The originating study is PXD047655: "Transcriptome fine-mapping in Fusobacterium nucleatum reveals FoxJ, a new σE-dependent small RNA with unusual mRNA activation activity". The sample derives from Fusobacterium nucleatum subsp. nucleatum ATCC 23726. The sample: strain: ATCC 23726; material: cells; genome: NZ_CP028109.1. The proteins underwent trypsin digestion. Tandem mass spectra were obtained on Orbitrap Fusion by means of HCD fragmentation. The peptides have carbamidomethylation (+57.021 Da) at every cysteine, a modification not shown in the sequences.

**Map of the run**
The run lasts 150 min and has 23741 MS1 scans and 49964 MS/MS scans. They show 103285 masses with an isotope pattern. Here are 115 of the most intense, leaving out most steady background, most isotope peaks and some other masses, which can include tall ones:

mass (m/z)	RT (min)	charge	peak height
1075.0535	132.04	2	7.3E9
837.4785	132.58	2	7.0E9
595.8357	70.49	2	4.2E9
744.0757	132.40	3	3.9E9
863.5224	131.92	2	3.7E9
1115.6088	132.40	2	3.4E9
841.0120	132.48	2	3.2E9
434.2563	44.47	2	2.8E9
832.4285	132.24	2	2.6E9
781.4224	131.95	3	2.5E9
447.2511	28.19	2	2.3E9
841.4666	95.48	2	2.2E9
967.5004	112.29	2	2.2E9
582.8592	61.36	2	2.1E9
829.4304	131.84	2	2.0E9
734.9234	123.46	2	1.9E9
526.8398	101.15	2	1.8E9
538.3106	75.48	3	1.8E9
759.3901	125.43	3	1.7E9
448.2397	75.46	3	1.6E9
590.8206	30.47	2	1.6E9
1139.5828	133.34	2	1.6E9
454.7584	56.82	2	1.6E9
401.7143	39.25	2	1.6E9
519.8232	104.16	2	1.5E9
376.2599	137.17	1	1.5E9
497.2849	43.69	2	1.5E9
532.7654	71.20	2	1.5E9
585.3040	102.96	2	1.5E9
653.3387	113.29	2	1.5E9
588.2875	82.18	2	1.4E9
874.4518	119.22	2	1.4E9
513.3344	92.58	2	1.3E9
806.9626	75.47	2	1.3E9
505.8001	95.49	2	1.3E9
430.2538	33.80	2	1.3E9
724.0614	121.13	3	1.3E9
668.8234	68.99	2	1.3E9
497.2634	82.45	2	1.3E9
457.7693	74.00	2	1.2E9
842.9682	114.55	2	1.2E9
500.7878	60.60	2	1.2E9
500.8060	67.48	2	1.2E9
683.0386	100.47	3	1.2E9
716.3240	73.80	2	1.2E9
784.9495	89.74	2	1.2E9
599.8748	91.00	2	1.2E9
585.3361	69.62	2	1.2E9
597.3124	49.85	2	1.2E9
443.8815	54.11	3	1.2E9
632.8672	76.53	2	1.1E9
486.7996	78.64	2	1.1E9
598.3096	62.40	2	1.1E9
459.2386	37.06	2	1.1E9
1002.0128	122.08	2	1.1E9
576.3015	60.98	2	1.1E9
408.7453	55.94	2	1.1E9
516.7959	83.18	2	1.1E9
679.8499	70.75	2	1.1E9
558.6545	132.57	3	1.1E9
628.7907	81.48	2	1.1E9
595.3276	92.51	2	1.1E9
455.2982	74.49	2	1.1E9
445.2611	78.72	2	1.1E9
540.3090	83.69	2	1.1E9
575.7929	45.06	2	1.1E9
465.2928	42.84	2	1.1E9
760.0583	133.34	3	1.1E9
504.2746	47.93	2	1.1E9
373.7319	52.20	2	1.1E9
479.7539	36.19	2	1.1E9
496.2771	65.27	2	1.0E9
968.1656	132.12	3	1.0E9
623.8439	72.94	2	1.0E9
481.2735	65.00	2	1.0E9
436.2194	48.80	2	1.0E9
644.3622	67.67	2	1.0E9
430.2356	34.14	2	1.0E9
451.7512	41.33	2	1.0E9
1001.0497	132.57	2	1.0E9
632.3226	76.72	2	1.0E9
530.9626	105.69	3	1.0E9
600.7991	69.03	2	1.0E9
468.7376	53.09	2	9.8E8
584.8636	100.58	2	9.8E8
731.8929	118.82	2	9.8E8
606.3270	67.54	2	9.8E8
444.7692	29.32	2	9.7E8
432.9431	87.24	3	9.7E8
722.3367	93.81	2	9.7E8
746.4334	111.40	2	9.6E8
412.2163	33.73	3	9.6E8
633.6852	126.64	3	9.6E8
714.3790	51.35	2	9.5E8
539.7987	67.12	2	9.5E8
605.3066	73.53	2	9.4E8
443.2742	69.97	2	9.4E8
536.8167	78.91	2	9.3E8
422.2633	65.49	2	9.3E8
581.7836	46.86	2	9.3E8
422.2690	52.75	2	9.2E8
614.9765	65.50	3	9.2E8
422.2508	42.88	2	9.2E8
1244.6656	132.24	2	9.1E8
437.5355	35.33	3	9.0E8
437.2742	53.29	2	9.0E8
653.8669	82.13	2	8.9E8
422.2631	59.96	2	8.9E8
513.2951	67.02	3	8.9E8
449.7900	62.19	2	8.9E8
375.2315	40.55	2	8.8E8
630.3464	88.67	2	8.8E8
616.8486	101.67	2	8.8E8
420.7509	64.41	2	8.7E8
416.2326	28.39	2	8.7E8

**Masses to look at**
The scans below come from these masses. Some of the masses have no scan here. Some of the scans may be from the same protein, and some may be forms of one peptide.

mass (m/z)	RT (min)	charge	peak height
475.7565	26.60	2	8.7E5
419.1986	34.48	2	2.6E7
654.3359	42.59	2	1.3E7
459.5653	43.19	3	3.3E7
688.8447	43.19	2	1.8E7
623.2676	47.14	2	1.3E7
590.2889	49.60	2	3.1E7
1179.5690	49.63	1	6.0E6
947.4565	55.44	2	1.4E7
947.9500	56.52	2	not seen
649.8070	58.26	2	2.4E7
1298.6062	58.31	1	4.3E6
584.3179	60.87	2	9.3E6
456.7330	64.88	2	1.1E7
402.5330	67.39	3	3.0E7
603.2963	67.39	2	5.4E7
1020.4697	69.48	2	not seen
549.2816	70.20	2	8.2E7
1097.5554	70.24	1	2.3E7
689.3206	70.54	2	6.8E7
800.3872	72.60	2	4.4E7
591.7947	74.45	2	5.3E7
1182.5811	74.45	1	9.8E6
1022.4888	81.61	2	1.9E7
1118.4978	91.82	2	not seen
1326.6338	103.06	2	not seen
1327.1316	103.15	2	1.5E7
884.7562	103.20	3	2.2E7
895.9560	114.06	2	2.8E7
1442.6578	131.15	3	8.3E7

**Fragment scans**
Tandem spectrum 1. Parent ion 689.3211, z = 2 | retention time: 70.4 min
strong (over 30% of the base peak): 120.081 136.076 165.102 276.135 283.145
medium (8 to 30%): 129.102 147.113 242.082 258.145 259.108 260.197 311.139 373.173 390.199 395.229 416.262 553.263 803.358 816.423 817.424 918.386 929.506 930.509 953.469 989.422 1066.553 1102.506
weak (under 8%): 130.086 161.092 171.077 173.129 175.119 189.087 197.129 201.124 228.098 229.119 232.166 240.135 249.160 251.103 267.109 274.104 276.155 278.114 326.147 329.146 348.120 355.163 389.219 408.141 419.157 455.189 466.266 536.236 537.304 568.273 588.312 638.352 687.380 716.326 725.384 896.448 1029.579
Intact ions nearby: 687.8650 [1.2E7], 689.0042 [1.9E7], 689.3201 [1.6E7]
Peaks accounted for:
* 147.113 = y1
* 276.155 = y2
* 390.199 = y3
* 553.263 = y4
* 716.326 = y5
* 803.358 = y6
* 918.386 = y7
* 989.422 = y8
* 276.135 = b2
* 389.219 = b3
* 129.102 = y1-H2O
* 130.086 = y1-NH3
* 258.145 = y2-H2O
* 373.173 = y3-NH3
* 536.236 = y4-NH3
* 259.108 = b2-NH3
* 251.103 = int. SY
* 274.104 = int. ADS
* 278.114 = int. YN
* 120.081 = F immonium
* 136.076 = Y immonium
What it could be: {"FQIADSYYNEK": "high, 99%"}
Likely co-fragmented peptide: TSGTVLEVGDGIAR (2+, m/z 687.87): y1 175.119, b2 189.087, y4 416.262, y6 588.312, y7 687.380, y8 816.423, y9 929.506

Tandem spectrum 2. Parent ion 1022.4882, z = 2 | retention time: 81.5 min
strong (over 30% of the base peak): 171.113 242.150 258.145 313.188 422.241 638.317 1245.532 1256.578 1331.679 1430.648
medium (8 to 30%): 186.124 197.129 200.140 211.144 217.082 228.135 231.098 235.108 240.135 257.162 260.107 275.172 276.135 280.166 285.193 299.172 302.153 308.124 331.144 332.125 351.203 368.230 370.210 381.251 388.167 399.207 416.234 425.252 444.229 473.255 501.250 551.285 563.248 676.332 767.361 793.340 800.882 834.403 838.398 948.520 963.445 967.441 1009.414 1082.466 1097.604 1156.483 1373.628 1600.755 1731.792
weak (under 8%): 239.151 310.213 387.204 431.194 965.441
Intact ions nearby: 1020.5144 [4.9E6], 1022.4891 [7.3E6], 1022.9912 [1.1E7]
Peaks accounted for:
* 275.172 = y2
* 422.241 = y3
* 551.285 = y4
* 638.317 = y5
* 767.361 = y6
* 838.398 = y7
* 967.441 = y8
* 1082.466 = y9
* 1245.532 = y10
* 1373.628 = y11
* 1430.648 = y12
* 1600.755 = y14
* 800.882 = y14^2+
* 1731.792 = y15
* 171.113 = b2
* 242.150 = b3
* 313.188 = b4
* 444.229 = b5
* 501.250 = b6
* 257.162 = y2-H2O
* 258.145 = y2-NH3
* 285.193 = a4
* 416.234 = a5
* 473.255 = a6
* 186.124 = int. GK
* 217.082 = int. ES
* 228.135 = int. GLG
* 260.107 = int. AMG
* 276.135 = int. FQ
* 302.153 = int. MGL
* 331.144 = int. AAMG
What it could be: {"GIAAMGLGKYDEAESEFQK": "high, 99%"}

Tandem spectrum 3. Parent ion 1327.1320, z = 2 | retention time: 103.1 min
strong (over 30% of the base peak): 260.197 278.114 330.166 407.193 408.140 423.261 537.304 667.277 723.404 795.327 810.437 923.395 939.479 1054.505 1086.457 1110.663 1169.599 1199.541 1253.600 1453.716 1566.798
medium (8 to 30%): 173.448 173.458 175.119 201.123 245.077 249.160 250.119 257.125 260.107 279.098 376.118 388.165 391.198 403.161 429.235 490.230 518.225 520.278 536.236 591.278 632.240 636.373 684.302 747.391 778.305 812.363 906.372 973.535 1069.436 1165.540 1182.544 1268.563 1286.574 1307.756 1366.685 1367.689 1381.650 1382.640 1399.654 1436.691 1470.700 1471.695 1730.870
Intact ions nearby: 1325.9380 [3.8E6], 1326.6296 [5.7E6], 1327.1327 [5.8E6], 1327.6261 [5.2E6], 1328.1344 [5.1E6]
Peaks accounted for:
* 260.197 = y2
* 423.261 = y3
* 537.304 = y4
* 636.373 = y5
* 723.404 = y6
* 810.437 = y7
* 939.479 = y8
* 1054.505 = y9
* 1253.600 = y11
* 1366.685 = y12
* 1453.716 = y13
* 1566.798 = y14
* 407.193 = b3
* 536.236 = b4
* 667.277 = b5
* 795.327 = b6
* 923.395 = b7
* 1086.457 = b8
* 1199.541 = b9
* 1286.574 = b10
* 1399.654 = b11
* 1470.700 = b12
* 520.278 = y4-NH3
* 1165.540 = y10-NH3
* 1436.691 = y13-NH3
* 518.225 = b4-H2O
* 778.305 = b6-NH3
* 906.372 = b7-NH3
* 1069.436 = b8-NH3
* 1268.563 = b10-H2O
* 1381.650 = b11-H2O
* 1382.640 = b11-NH3
* 201.123 = int. LS
* 245.077 = int. DE
* 250.119 = int. NY-CO
* 257.125 = int. QQ
* 260.107 = int. MQ
* 278.114 = int. NY
* 279.098 = int. YD
* 376.118 = int. DEM
* 388.165 = int. MQQ
* 391.198 = int. NYL
* 408.140 = int. YDE
* 1367.689 = y12 iso1
* 1471.695 = b12 iso1
What it could be: {"KYDEMQQYLSLAQDESSVNYLK via the M+1 peak": "fairly high, 90%"}

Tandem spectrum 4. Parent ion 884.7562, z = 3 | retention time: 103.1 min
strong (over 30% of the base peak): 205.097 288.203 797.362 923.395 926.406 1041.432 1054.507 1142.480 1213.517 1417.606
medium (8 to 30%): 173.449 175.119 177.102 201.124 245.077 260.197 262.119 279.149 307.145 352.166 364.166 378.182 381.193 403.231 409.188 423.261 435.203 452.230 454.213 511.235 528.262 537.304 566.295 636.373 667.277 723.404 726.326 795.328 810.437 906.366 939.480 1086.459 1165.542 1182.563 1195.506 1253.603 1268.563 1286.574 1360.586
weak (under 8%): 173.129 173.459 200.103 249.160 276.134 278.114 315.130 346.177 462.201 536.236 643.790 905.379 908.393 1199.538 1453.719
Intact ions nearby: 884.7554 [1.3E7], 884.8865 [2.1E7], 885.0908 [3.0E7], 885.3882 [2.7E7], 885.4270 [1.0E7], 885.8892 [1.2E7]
Peaks accounted for:
* 260.197 = y2
* 423.261 = y3
* 537.304 = y4
* 636.373 = y5
* 723.404 = y6
* 810.437 = y7
* 939.480 = y8
* 1054.507 = y9
* 1182.563 = y10
* 1253.603 = y11
* 1453.719 = y13
* 536.236 = b4
* 667.277 = b5
* 795.328 = b6
* 923.395 = b7
* 462.201 = b7^2+
* 1086.459 = b8
* 1199.538 = b9
* 1286.574 = b10
* 643.790 = b10^2+
* 1165.542 = y10-NH3
* 905.379 = b7-H2O
* 906.366 = b7-NH3
* 1268.563 = b10-H2O
* 315.130 = int. AQD
What it could be: {"KYDEMQQYLSLAQDESSVNYLK": "high, 99%"}
Likely co-fragmented peptide: FGFGFATDEACYDIR (2+, m/z 884.89): y1 175.119, b2 205.097, y2 288.203, b3 352.166, y3 403.231, b4 409.188, y4 566.295, y5 726.326, y6 797.362, y7 926.406, y8 1041.432, y9 1142.480, y10 1213.517, y11 1360.586, y12 1417.606

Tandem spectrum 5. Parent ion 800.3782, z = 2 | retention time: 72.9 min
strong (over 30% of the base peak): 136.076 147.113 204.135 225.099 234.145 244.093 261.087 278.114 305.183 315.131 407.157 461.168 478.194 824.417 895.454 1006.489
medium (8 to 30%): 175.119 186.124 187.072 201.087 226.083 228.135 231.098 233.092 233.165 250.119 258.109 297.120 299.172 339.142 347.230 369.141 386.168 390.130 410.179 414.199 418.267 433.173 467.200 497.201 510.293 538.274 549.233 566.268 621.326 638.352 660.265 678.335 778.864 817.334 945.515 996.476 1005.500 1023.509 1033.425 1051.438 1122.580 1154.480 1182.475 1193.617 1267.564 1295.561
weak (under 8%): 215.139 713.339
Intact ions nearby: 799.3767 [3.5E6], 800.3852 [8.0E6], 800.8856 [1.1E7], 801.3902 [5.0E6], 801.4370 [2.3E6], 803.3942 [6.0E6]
Peaks accounted for:
* 147.113 = y1
* 234.145 = y2
* 347.230 = y3
* 510.293 = y4
* 638.352 = y5
* 824.417 = y7
* 895.454 = y8
* 1023.509 = y9
* 1122.580 = y10
* 1193.617 = y11
* 278.114 = b2
* 407.157 = b3
* 478.194 = b4
* 621.326 = y5-NH3
* 1005.500 = y9-H2O
* 1006.489 = y9-NH3
* 261.087 = b2-NH3
* 390.130 = b3-NH3
* 461.168 = b4-NH3
* 250.119 = a2
* 187.072 = int. GE
* 201.087 = int. EA
* 226.083 = int. NE-H2O
* 228.135 = int. VQ
* 244.093 = int. NE
* 258.109 = int. EQ
* 297.120 = int. NEA-H2O
* 299.172 = int. AVQ
* 315.131 = int. NEA
* 386.168 = int. QAGE
* 414.199 = int. NEAV
* 136.076 = Y immonium
What it could be: {"YNEAVQAGEQYLSK": "fairly high, 90%"}

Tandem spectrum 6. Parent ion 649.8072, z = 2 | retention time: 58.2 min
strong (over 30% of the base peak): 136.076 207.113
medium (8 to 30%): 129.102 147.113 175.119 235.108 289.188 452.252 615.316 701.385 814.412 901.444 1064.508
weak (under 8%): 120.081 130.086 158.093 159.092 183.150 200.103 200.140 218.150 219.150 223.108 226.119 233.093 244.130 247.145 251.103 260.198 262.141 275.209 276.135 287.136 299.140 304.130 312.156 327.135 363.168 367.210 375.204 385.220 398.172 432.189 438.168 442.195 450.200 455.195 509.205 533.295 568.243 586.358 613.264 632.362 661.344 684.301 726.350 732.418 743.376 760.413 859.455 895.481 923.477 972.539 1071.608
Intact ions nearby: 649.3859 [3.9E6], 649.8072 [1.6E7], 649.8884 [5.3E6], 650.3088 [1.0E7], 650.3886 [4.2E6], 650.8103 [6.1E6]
Peaks accounted for:
* 147.113 = y1
* 218.150 = y2
* 289.188 = y3
* 452.252 = y4
* 615.316 = y5
* 743.376 = y6
* 814.412 = y7
* 901.444 = y8
* 1064.508 = y9
* 235.108 = b2
* 398.172 = b3
* 684.301 = b6
* 129.102 = y1-H2O
* 130.086 = y1-NH3
* 200.140 = y2-H2O
* 726.350 = y6-NH3
* 207.113 = a2
* 200.103 = int. AQ
* 223.108 = int. YS-CO
* 233.093 = int. YS-H2O
* 251.103 = int. YS
* 287.136 = int. SAQ
* 299.140 = int. YY-CO
* 327.135 = int. YY
* 363.168 = int. AQY
* 450.200 = int. YSAQ
* 455.195 = int. QYY
* 136.076 = Y immonium
What it could be: {"AYYSAQYYAAK": "high, 99%"}

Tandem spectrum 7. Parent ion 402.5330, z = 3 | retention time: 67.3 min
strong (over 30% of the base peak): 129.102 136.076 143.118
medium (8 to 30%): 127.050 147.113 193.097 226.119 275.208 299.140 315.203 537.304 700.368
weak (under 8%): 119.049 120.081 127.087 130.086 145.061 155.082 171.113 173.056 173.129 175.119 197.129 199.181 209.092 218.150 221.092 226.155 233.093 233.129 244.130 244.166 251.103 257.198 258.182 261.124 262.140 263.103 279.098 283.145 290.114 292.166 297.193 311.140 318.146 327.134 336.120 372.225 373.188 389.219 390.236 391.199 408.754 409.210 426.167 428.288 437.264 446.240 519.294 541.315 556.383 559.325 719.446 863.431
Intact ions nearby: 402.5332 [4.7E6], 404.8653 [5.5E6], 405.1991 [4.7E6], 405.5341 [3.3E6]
Peaks accounted for:
* 147.113 = y1
* 275.208 = y2
* 390.236 = y3
* 537.304 = y4
* 700.368 = y5
* 863.431 = y6
* 171.113 = b2
* 129.102 = y1-H2O
* 130.086 = y1-NH3
* 257.198 = y2-H2O
* 258.182 = y2-NH3
* 372.225 = y3-H2O
* 519.294 = y4-H2O
* 143.118 = a2
* 145.061 = int. GD-CO
* 173.056 = int. GD
* 244.130 = int. DK
* 251.103 = int. DY-CO
* 263.103 = int. FD
* 279.098 = int. DY
* 283.145 = int. YF-CO
* 299.140 = int. YY-CO
* 311.140 = int. YF
* 327.134 = int. YY
* 336.120 = int. GDY
* 426.167 = int. YFD
* 120.081 = F immonium
* 136.076 = Y immonium
What it could be: {"GLGDYYFDKK": "high, 99%"}
Likely co-fragmented peptide: GYIGPYKLPAK (3+, m/z 402.90): y2 218.150, b2 221.092, y3 315.203, b4 391.199, y4 428.288, y5 556.383, y6 719.446

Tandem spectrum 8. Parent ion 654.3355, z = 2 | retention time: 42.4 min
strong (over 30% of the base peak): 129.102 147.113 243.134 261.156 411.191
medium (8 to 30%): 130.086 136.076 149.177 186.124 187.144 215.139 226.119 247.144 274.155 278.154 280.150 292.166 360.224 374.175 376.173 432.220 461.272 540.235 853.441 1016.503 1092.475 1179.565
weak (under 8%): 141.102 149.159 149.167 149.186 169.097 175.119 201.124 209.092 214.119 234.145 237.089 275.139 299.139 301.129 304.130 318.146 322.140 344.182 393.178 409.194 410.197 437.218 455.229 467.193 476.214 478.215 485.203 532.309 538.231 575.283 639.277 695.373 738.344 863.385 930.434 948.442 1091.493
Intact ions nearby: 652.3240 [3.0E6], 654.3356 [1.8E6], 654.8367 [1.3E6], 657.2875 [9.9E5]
Peaks accounted for:
* 147.113 = y1
* 261.156 = y2
* 360.224 = y3
* 461.272 = y4
* 532.309 = y5
* 695.373 = y6
* 853.441 = y8
* 1016.503 = y9
* 1179.565 = y10
* 292.166 = b2
* 455.229 = b3
* 948.442 = b8
* 129.102 = y1-H2O
* 130.086 = y1-NH3
* 274.155 = b2-H2O
* 275.139 = b2-NH3
* 437.218 = b3-H2O
* 930.434 = b8-H2O
* 304.130 = int. YGT-H2O
* 322.140 = int. YGT
* 393.178 = int. GTYA
* 485.203 = int. YYGT
* 136.076 = Y immonium
What it could be: {"KYYGTYATVNK": "high, 99%"}

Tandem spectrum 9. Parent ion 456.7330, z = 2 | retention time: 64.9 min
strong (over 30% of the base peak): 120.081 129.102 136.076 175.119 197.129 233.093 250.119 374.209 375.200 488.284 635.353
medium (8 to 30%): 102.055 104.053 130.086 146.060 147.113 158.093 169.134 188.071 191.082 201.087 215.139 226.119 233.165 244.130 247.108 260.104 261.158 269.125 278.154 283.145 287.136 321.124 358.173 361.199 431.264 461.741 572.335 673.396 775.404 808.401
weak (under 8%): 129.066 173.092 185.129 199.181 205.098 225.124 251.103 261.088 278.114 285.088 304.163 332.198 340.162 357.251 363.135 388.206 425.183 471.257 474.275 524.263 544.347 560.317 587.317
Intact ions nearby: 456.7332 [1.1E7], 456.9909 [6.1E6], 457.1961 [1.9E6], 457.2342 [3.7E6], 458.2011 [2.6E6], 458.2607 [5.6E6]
Peaks accounted for:
* 175.119 = y1
* 304.163 = y2
* 375.200 = y3
* 488.284 = y4
* 635.353 = y5
* 278.114 = b2
* 425.183 = b3
* 158.093 = y1-NH3
* 287.136 = y2-NH3
* 358.173 = y3-NH3
* 471.257 = y4-NH3
* 260.104 = b2-H2O
* 261.088 = b2-NH3
* 250.119 = a2
* 173.092 = int. AE-CO
* 185.129 = int. LA
* 201.087 = int. AE
* 233.165 = int. FL-CO
* 261.158 = int. FL
* 332.198 = int. FLA
* 102.055 = E immonium
* 120.081 = F immonium
* 136.076 = Y immonium
What it could be: {"NYFLAER": "high, 99%"}

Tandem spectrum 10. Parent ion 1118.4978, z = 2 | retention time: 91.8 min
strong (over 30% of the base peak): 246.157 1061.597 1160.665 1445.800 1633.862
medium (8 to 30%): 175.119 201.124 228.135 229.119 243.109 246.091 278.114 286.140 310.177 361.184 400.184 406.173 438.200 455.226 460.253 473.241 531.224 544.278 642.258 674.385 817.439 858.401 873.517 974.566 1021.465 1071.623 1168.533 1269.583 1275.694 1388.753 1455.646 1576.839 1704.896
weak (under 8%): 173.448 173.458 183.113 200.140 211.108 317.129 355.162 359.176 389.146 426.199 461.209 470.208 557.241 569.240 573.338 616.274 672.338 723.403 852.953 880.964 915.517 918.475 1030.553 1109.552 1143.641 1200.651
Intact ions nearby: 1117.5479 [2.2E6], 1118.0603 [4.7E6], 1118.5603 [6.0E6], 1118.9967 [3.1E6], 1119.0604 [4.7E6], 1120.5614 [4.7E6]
Peaks accounted for:
* 310.177 = y2
* 473.241 = y3
* 544.278 = y4
* 672.338 = y5
* 858.401 = y7
* 1021.465 = y8
* 1168.533 = y9
* 1269.583 = y10
* 1455.646 = y12
* 229.119 = b2
* 211.108 = b2-H2O
* 616.274 = b5-H2O
* 201.124 = a2
What it could be: {"EVYNQFGETFYGEQAYYK": "high, 99%"}

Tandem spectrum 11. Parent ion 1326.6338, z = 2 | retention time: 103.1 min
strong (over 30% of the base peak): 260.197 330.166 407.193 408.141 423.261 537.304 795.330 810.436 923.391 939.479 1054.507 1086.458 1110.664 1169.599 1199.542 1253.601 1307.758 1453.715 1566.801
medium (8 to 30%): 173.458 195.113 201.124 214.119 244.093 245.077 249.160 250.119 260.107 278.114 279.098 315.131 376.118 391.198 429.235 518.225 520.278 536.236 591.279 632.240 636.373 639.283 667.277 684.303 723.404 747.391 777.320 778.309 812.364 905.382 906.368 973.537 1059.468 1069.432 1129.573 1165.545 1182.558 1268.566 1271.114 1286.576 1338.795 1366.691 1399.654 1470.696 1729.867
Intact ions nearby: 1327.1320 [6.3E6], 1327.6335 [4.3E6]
Same neutral mass as scan 4, in a different charge state and at about the same time. The peaks in common include scan 4's y5, y6, y7, y8, y9, y10, y11 and y13.
Peaks accounted for:
* 260.197 = y2
* 423.261 = y3
* 537.304 = y4
* 636.373 = y5
* 723.404 = y6
* 810.436 = y7
* 939.479 = y8
* 1054.507 = y9
* 1182.558 = y10
* 1253.601 = y11
* 1366.691 = y12
* 1453.715 = y13
* 1566.801 = y14
* 1729.867 = y15
* 407.193 = b3
* 536.236 = b4
* 667.277 = b5
* 795.330 = b6
* 923.391 = b7
* 1086.458 = b8
* 1199.542 = b9
* 1286.576 = b10
* 1399.654 = b11
* 1470.696 = b12
* 520.278 = y4-NH3
* 1165.545 = y10-NH3
* 518.225 = b4-H2O
* 777.320 = b6-H2O
* 778.309 = b6-NH3
* 905.382 = b7-H2O
* 906.368 = b7-NH3
* 1069.432 = b8-NH3
* 1268.566 = b10-H2O
* 639.283 = a5
* 201.124 = int. LS
* 214.119 = int. VN
* 244.093 = int. QD
* 245.077 = int. DE
* 250.119 = int. NY-CO
* 260.107 = int. MQ
* 278.114 = int. NY
* 279.098 = int. YD
* 315.131 = int. AQD
* 376.118 = int. DEM
* 391.198 = int. NYL
* 408.141 = int. YDE
What it could be: {"KYDEMQQYLSLAQDESSVNYLK": "high, 99%"}

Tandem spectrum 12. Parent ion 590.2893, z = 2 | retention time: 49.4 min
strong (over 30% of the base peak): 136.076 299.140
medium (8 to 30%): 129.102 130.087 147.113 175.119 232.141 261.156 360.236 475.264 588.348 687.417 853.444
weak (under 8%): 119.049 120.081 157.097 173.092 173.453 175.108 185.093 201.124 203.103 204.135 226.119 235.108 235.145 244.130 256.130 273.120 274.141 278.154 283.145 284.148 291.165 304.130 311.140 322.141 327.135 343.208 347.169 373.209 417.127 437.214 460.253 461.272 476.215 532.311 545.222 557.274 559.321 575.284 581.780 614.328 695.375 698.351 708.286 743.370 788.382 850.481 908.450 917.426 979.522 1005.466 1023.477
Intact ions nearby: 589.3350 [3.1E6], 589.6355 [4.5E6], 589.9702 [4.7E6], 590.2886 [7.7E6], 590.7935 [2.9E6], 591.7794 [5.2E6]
Against scan 8, the neutral mass is about 128.09 Da lighter. Shared peaks include scan 8's y1, y2, y4, y5, y6 and y8. Moved by the same mass: scan 8's b3 to 327.135 (b2 here).
Peaks accounted for:
* 147.113 = y1
* 261.156 = y2
* 461.272 = y4
* 532.311 = y5
* 695.375 = y6
* 853.444 = y8
* 327.135 = b2
* 129.102 = y1-H2O
* 130.087 = y1-NH3
* 244.130 = y2-NH3
* 299.140 = a2
* 581.780 = precursor-NH3^2+
* 173.092 = int. AT
* 201.124 = int. TV
* 235.108 = int. YA
* 304.130 = int. YGT-H2O
* 322.141 = int. YGT
* 136.076 = Y immonium
What it could be: {"YYGTYATVNK": "high, 99%"}

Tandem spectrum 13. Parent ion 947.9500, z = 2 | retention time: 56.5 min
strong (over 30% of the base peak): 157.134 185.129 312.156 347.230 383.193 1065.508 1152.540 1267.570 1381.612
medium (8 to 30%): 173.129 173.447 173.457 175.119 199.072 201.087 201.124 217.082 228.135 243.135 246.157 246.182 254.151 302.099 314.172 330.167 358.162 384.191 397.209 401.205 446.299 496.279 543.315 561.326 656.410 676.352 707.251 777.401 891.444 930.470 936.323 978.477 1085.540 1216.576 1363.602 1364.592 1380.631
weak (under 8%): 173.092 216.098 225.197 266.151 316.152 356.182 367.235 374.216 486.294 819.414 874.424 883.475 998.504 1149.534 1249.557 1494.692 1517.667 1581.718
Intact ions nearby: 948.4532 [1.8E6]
Peaks accounted for:
* 246.182 = y2
* 347.230 = y3
* 446.299 = y4
* 561.326 = y5
* 676.352 = y6
* 777.401 = y7
* 891.444 = y8
* 978.477 = y9
* 1065.508 = y10
* 1152.540 = y11
* 1267.570 = y12
* 1381.612 = y13
* 1494.692 = y14
* 1581.718 = y15
* 185.129 = b2
* 314.172 = b3
* 401.205 = b4
* 543.315 = y5-H2O
* 874.424 = y8-NH3
* 1249.557 = y12-H2O
* 1363.602 = y13-H2O
* 1364.592 = y13-NH3
* 383.193 = b4-H2O
* 496.279 = b5-H2O
* 157.134 = a2
* 173.129 = int. SL-CO
* 199.072 = int. ES-H2O
* 201.124 = int. SL
* 216.098 = int. NT
* 217.082 = int. ES
* 228.135 = int. LN
* 243.135 = int. IE
* 312.156 = int. IES-H2O
* 316.152 = int. DVT
* 330.167 = int. IES
What it could be: {"AIESLNN(deam)SSSNTDDVTVK": "high, 98%"}

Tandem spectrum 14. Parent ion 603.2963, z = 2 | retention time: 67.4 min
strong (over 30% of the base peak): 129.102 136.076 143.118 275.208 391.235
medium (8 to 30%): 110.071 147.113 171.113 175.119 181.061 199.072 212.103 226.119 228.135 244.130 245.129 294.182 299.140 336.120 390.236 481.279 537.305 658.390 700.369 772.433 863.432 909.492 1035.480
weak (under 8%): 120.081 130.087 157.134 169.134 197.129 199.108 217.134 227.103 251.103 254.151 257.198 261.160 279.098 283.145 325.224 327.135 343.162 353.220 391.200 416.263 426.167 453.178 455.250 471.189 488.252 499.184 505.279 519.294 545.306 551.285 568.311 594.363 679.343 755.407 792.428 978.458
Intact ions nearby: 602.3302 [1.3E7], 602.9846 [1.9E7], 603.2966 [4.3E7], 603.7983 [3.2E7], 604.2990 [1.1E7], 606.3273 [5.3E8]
Same neutral mass as scan 7, in a different charge state and at about the same time. Recurring here: scan 7's b2, y1, y2, y3, y4, y5 and y6.
Peaks accounted for:
* 147.113 = y1
* 275.208 = y2
* 390.236 = y3
* 537.305 = y4
* 700.369 = y5
* 863.432 = y6
* 978.458 = y7
* 1035.480 = y8
* 171.113 = b2
* 228.135 = b3
* 343.162 = b4
* 129.102 = y1-H2O
* 130.087 = y1-NH3
* 257.198 = y2-H2O
* 519.294 = y4-H2O
* 143.118 = a2
* 244.130 = int. DK
* 251.103 = int. DY-CO
* 279.098 = int. DY
* 299.140 = int. YY-CO
* 327.135 = int. YY
* 336.120 = int. GDY
* 391.200 = int. FDK
* 426.167 = int. YFD
* 499.184 = int. GDYY
* 120.081 = F immonium
* 136.076 = Y immonium
What it could be: {"GLGDYYFDKK": "high, 99%"}

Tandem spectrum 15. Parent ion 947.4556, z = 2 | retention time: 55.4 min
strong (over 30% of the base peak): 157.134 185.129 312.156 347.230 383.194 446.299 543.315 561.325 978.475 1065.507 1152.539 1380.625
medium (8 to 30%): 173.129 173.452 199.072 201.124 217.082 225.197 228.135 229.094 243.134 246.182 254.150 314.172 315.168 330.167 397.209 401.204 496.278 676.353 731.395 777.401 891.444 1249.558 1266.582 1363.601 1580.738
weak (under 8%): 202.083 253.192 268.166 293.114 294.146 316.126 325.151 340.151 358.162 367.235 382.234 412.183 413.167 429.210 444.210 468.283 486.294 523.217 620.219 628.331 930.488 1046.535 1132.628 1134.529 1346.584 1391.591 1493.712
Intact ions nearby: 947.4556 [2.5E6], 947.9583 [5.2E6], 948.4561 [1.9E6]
Relative to scan 13, the neutral mass is about 0.99 Da lighter. Recurring here: scan 13's y4, y5, y6, y7, y8, y9, y10 and y11. Shifted by that mass: scan 13's y12 to 1266.582, y13 to 1380.625, y14 to 1493.712, y15 to 1580.738.
Peaks accounted for:
* 246.182 = y2
* 347.230 = y3
* 446.299 = y4
* 561.325 = y5
* 676.353 = y6
* 777.401 = y7
* 891.444 = y8
* 978.475 = y9
* 1065.507 = y10
* 1152.539 = y11
* 1266.582 = y12
* 1380.625 = y13
* 1493.712 = y14
* 1580.738 = y15
* 185.129 = b2
* 314.172 = b3
* 401.204 = b4
* 628.331 = b6
* 543.315 = y5-H2O
* 1134.529 = y11-H2O
* 1249.558 = y12-NH3
* 1363.601 = y13-NH3
* 383.194 = b4-H2O
* 496.278 = b5-H2O
* 157.134 = a2
* 173.129 = int. SL-CO
* 199.072 = int. ES-H2O
* 201.124 = int. SL
* 202.083 = int. NS
* 217.082 = int. ES
* 228.135 = int. LN
* 229.094 = int. NN
* 243.134 = int. IE
* 312.156 = int. IES-H2O
* 315.168 = int. SLN
* 316.126 = int. NNS
* 330.167 = int. IES
* 429.210 = int. SLNN
* 444.210 = int. ESLN
What it could be: {"AIESLNNSSSNTDDVTVK": "high, 99%"}

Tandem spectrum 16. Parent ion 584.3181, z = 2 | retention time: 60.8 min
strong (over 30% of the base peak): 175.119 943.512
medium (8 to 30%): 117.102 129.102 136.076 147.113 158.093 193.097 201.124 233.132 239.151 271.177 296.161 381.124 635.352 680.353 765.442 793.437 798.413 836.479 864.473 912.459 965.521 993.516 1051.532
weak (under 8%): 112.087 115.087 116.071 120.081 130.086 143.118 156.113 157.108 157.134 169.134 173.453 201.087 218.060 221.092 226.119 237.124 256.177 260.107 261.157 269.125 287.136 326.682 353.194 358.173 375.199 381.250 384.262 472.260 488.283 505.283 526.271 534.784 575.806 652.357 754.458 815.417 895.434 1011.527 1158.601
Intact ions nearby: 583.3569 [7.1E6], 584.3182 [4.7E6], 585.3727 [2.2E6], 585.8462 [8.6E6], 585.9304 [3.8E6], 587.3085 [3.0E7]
Against scan 9, this peptide measures about 255.17 Da heavier. Recurring here: scan 9's y1, y3, y4 and y5. Moved by the same mass: scan 9's b3 to 680.353 (b5 here).
Peaks accounted for:
* 175.119 = y1
* 375.199 = y3
* 488.283 = y4
* 635.352 = y5
* 798.413 = y6
* 912.459 = y7
* 534.784 = y8^2+
* 256.177 = b2
* 680.353 = b5
* 793.437 = b6
* 864.473 = b7
* 993.516 = b8
* 157.108 = y1-H2O
* 158.093 = y1-NH3
* 287.136 = y2-NH3
* 358.173 = y3-NH3
* 895.434 = y7-NH3
* 1051.532 = y8-NH3
* 526.271 = y8-NH3^2+
* 239.151 = b2-NH3
* 353.194 = b3-NH3
* 652.357 = a5
* 765.442 = a6
* 836.479 = a7
* 965.521 = a8
* 575.806 = precursor-NH3^2+
* 201.087 = int. AE
* 112.087 = R-NH3 immonium
* 120.081 = F immonium
* 136.076 = Y immonium
What it could be: {"VRNYFLAER": "high, 99%"}

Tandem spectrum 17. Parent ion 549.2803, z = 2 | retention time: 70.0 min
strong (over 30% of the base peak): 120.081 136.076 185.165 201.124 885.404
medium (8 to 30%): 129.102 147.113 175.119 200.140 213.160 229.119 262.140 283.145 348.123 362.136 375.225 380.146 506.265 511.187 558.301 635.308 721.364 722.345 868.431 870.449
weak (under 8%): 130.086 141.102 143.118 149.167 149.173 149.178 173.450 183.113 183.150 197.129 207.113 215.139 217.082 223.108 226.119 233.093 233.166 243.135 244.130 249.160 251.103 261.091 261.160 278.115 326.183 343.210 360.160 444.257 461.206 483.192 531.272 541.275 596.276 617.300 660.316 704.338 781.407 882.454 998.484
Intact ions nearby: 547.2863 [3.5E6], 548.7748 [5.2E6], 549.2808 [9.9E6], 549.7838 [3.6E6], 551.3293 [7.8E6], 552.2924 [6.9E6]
Peaks accounted for:
* 147.113 = y1
* 262.140 = y2
* 375.225 = y3
* 506.265 = y4
* 635.308 = y5
* 722.345 = y6
* 885.404 = y7
* 998.484 = y8
* 213.160 = b2
* 129.102 = y1-H2O
* 130.086 = y1-NH3
* 244.130 = y2-H2O
* 617.300 = y5-H2O
* 185.165 = a2
* 201.124 = int. LD-CO
* 217.082 = int. SE
* 223.108 = int. YS-CO
* 229.119 = int. LD
* 233.093 = int. YS-H2O
* 251.103 = int. YS
* 261.091 = int. EM
* 348.123 = int. SEM
* 360.160 = int. MLD
* 362.136 = int. YSE-H2O
* 380.146 = int. YSE
* 461.206 = int. SEML
* 511.187 = int. YSEM
* 136.076 = Y immonium
What it could be: {"VIYSEMLDK": "high, 99%"}

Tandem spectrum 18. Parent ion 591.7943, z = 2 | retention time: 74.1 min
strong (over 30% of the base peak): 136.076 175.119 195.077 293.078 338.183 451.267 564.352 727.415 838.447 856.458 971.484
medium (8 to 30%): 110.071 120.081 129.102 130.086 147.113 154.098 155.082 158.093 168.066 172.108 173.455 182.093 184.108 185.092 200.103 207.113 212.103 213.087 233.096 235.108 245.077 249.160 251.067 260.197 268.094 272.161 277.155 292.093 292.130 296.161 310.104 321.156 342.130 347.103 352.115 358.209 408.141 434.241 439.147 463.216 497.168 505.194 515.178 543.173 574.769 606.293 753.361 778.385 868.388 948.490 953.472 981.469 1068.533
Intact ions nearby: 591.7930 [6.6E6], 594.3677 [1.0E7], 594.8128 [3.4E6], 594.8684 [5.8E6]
Peaks accounted for:
* 175.119 = y1
* 338.183 = y2
* 451.267 = y3
* 564.352 = y4
* 727.415 = y5
* 856.458 = y6
* 971.484 = y7
* 1068.533 = y8
* 212.103 = b2
* 158.093 = y1-NH3
* 321.156 = y2-NH3
* 434.241 = y3-NH3
* 838.447 = y6-H2O
* 953.472 = y7-H2O
* 195.077 = b2-NH3
* 310.104 = b3-NH3
* 439.147 = b4-NH3
* 184.108 = a2
* 185.092 = int. PD-CO
* 213.087 = int. PD
* 245.077 = int. DE
* 249.160 = int. YI-CO
* 277.155 = int. YI
* 342.130 = int. PDE
* 408.141 = int. DEY
* 505.194 = int. PDEY
* 136.076 = Y immonium
What it could be: {"NPDEYILYR": "high, 99%"}

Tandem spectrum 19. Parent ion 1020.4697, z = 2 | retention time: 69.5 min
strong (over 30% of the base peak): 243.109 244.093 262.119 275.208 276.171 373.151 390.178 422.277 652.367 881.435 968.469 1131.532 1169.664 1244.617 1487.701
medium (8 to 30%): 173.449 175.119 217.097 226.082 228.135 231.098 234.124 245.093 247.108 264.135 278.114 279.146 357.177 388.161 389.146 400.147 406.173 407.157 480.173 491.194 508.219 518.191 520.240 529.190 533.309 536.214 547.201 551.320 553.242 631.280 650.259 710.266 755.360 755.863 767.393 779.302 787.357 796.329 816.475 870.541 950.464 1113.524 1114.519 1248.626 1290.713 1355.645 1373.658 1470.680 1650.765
Peaks accounted for:
* 275.208 = y2
* 422.277 = y3
* 551.320 = y4
* 652.367 = y5
* 767.393 = y6
* 881.435 = y7
* 968.469 = y8
* 1131.532 = y9
* 1244.617 = y10
* 1373.658 = y11
* 1487.701 = y12
* 1650.765 = y13
* 262.119 = b2
* 390.178 = b3
* 553.242 = b4
* 796.329 = b6
* 533.309 = y4-H2O
* 950.464 = y8-H2O
* 1113.524 = y9-H2O
* 1355.645 = y11-H2O
* 1470.680 = y12-NH3
* 245.093 = b2-NH3
* 373.151 = b3-NH3
* 536.214 = b4-NH3
* 650.259 = b5-NH3
* 779.302 = b6-NH3
* 234.124 = a2
* 226.082 = int. NE-H2O
* 231.098 = int. TE
* 243.109 = int. NQ
* 244.093 = int. NE
* 276.171 = int. FK
* 278.114 = int. YN
* 357.177 = int. NEL
* 389.146 = int. YNE-H2O
* 406.173 = int. NQY
* 407.157 = int. YNE
* 480.173 = int. YSND
* 520.240 = int. YNEL
* 1114.519 = y9-H2O iso1
What it could be: {"FNQYNELYSNDTEFKK": "high, 99%"}

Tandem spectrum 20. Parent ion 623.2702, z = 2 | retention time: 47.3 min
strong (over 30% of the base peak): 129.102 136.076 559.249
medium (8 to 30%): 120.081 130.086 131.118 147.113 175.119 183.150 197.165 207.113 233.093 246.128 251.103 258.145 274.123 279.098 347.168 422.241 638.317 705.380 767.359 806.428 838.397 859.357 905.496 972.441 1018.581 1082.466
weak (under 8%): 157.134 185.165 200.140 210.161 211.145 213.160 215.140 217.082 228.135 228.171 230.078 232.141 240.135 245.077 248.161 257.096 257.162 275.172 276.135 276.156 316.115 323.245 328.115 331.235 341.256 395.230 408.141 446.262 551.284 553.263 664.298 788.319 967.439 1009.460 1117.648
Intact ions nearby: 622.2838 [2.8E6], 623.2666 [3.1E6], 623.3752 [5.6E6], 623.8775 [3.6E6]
Against scan 2, this peptide measures about 798.44 Da lighter. Recurring here: scan 2's y2, y3, y4, y5, y6, y7, y8 and y9.
Peaks accounted for:
* 147.113 = y1
* 275.172 = y2
* 422.241 = y3
* 551.284 = y4
* 638.317 = y5
* 767.359 = y6
* 838.397 = y7
* 967.439 = y8
* 1082.466 = y9
* 279.098 = b2
* 408.141 = b3
* 129.102 = y1-H2O
* 130.086 = y1-NH3
* 257.162 = y2-H2O
* 258.145 = y2-NH3
* 251.103 = a2
* 316.115 = int. DEA
* 120.081 = F immonium
* 136.076 = Y immonium
What it could be: {"YDEAESEFQK": "high, 99%"}
Likely co-fragmented peptide: KVIVTSTADAIK (2+, m/z 623.38): b2 228.171, y3 331.235, b3 341.256, y4 446.262, y7 705.380, y8 806.428, y9 905.496, y10 1018.581, y11 1117.648

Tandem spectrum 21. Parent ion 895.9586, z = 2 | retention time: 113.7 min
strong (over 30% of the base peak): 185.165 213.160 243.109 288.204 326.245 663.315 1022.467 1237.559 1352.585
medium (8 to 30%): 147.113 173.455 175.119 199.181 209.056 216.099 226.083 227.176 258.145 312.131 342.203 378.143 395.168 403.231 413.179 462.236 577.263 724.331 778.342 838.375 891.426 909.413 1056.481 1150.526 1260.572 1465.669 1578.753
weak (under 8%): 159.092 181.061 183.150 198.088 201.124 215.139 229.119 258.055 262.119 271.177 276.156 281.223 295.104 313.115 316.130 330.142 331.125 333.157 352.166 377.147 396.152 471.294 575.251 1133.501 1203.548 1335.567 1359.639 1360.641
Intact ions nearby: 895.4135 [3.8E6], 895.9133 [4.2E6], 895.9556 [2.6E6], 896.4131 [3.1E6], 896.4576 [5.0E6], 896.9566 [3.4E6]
Peaks accounted for:
* 175.119 = y1
* 288.204 = y2
* 403.231 = y3
* 663.315 = y5
* 778.342 = y6
* 891.426 = y7
* 1022.467 = y8
* 1150.526 = y9
* 1237.559 = y10
* 1352.585 = y11
* 1465.669 = y12
* 1578.753 = y13
* 213.160 = b2
* 326.245 = b3
* 271.177 = y2-NH3
* 1133.501 = y9-NH3
* 1335.567 = y11-NH3
* 724.331 = y12-H2O^2+
* 185.165 = a2
* 198.088 = int. SQ-H2O
* 199.181 = int. IL-CO
* 201.124 = int. LD-CO
* 216.099 = int. SQ
* 227.176 = int. IL
* 229.119 = int. LD
* 313.115 = int. DSQ-H2O
* 331.125 = int. DSQ
* 342.203 = int. LLD
What it could be: {"VILLDSQMLDMEDLR": "high, 99%"}

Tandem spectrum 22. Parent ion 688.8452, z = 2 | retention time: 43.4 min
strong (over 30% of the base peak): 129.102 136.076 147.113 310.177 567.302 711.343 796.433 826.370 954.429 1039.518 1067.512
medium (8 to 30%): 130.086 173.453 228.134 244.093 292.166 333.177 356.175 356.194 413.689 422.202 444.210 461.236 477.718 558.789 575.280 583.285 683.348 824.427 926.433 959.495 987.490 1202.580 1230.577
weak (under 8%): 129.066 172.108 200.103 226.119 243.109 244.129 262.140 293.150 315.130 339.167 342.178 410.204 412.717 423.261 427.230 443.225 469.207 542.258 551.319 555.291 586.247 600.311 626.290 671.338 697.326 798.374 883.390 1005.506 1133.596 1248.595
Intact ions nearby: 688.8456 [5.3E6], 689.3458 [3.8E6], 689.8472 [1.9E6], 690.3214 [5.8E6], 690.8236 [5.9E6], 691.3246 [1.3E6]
Peaks accounted for:
* 147.113 = y1
* 310.177 = y2
* 423.261 = y3
* 551.319 = y4
* 1133.596 = y9
* 567.302 = y9^2+
* 129.066 = b2
* 244.093 = b3
* 626.290 = b6
* 697.326 = b7
* 826.370 = b8
* 413.689 = b8^2+
* 954.429 = b9
* 477.718 = b9^2+
* 1067.512 = b10
* 1230.577 = b11
* 129.102 = y1-H2O
* 130.086 = y1-NH3
* 292.166 = y2-H2O
* 293.150 = y2-NH3
* 558.789 = y9-NH3^2+
* 469.207 = b9-NH3^2+
* 798.374 = a8
* 926.433 = a9
* 1039.518 = a10
* 1202.580 = a11
* 583.285 = int. PERAE
* 711.343 = int. PERAEQ
* 136.076 = Y immonium
What it could be: {"AGDPERAEQIYK": "high, 99%"}

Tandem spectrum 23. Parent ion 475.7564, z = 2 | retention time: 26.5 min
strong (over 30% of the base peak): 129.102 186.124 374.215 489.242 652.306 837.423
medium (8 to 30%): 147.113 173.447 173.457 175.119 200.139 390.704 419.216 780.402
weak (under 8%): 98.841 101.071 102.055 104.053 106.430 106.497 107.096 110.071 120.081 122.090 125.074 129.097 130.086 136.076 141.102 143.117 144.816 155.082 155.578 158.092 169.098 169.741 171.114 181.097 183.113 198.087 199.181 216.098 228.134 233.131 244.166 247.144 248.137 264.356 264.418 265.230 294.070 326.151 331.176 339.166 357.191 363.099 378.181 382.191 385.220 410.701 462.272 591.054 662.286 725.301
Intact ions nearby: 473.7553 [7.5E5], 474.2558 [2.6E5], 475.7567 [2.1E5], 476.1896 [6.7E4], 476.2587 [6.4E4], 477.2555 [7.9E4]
Peaks accounted for:
* 175.119 = y1
* 374.215 = y3
* 489.242 = y4
* 652.306 = y5
* 780.402 = y6
* 390.704 = y6^2+
* 837.423 = y7
* 419.216 = y7^2+
* 171.114 = b2
* 462.272 = b4
* 158.092 = y1-NH3
* 357.191 = y3-NH3
* 382.191 = y6-NH3^2+
* 410.701 = y7-NH3^2+
* 143.117 = a2
* 186.124 = int. GK
* 101.071 = Q immonium
* 136.076 = Y immonium
What it could be: {"LGKYDQAR": "high, 99%"}

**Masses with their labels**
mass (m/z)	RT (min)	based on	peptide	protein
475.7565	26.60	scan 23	LGKYDQAR	Tetratricopeptide repeat protein (D5RCU1)
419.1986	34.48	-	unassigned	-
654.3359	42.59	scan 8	KYYGTYATVNK	Tetratricopeptide repeat protein (D5RCU1)
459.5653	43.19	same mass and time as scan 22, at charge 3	AGDPERAEQIYK	Tetratricopeptide repeat protein (D5RCU1)
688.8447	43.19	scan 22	AGDPERAEQIYK	Tetratricopeptide repeat protein (D5RCU1)
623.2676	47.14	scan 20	YDEAESEFQK	Tetratricopeptide repeat protein (D5RCU1)
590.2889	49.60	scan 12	YYGTYATVNK	Tetratricopeptide repeat protein (D5RCU1)
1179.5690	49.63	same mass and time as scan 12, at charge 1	YYGTYATVNK	Tetratricopeptide repeat protein (D5RCU1)
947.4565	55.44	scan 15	AIESLNNSSSNTDDVTVK	Tetratricopeptide repeat protein (D5RCU1)
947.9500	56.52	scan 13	AIESLNN(deam)SSSNTDDVTVK	Tetratricopeptide repeat protein (D5RCU1)
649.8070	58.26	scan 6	AYYSAQYYAAK	Tetratricopeptide repeat protein (D5RCU1)
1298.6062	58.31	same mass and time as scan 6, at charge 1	AYYSAQYYAAK	Tetratricopeptide repeat protein (D5RCU1)
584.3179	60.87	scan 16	VRNYFLAER	Tetratricopeptide repeat protein (D5RCU1)
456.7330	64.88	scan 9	NYFLAER	Tetratricopeptide repeat protein (D5RCU1)
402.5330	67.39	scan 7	GLGDYYFDKK	Tetratricopeptide repeat protein (D5RCU1)
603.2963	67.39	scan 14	GLGDYYFDKK	Tetratricopeptide repeat protein (D5RCU1)
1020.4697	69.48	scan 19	FNQYNELYSNDTEFKK	Tetratricopeptide repeat protein (D5RCU1)
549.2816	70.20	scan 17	VIYSEMLDK	Tetratricopeptide repeat protein (D5RCU1)
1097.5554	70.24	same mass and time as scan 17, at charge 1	VIYSEMLDK	Tetratricopeptide repeat protein (D5RCU1)
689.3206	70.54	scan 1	FQIADSYYNEK	Tetratricopeptide repeat protein (D5RCU1)
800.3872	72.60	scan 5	YNEAVQAGEQYLSK	Tetratricopeptide repeat protein (D5RCU1)
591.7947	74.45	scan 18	NPDEYILYR	Tetratricopeptide repeat protein (D5RCU1)
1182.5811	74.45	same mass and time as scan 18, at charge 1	NPDEYILYR	Tetratricopeptide repeat protein (D5RCU1)
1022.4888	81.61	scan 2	GIAAMGLGKYDEAESEFQK	Tetratricopeptide repeat protein (D5RCU1)
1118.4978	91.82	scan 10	EVYNQFGETFYGEQAYYK	Tetratricopeptide repeat protein (D5RCU1)
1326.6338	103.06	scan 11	KYDEMQQYLSLAQDESSVNYLK	Tetratricopeptide repeat protein (D5RCU1)
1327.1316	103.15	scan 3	KYDEMQQYLSLAQDESSVNYLK via the M+1 peak	Tetratricopeptide repeat protein (D5RCU1)
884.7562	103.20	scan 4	KYDEMQQYLSLAQDESSVNYLK	Tetratricopeptide repeat protein (D5RCU1)
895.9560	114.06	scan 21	VILLDSQMLDMEDLR	Tetratricopeptide repeat protein (D5RCU1)
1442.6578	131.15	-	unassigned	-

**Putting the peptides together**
- Scans 1, 2, 3, 4, 5, 6, 7, 8, 9, 10, 11, 12, 13, 14, 15, 16, 17, 18, 19, 20, 21, 22 and 23: 19 peptides of Tetratricopeptide repeat protein (HMPREF0397_1026, D5RCU1). These scans cover residues 409-423, 426-441, 454-465, 489-529, 547-569, 577-585, 593-600, 618-628, 639-656, 707-724, 758-768, 793-802 and 809-828 of its 936 residues.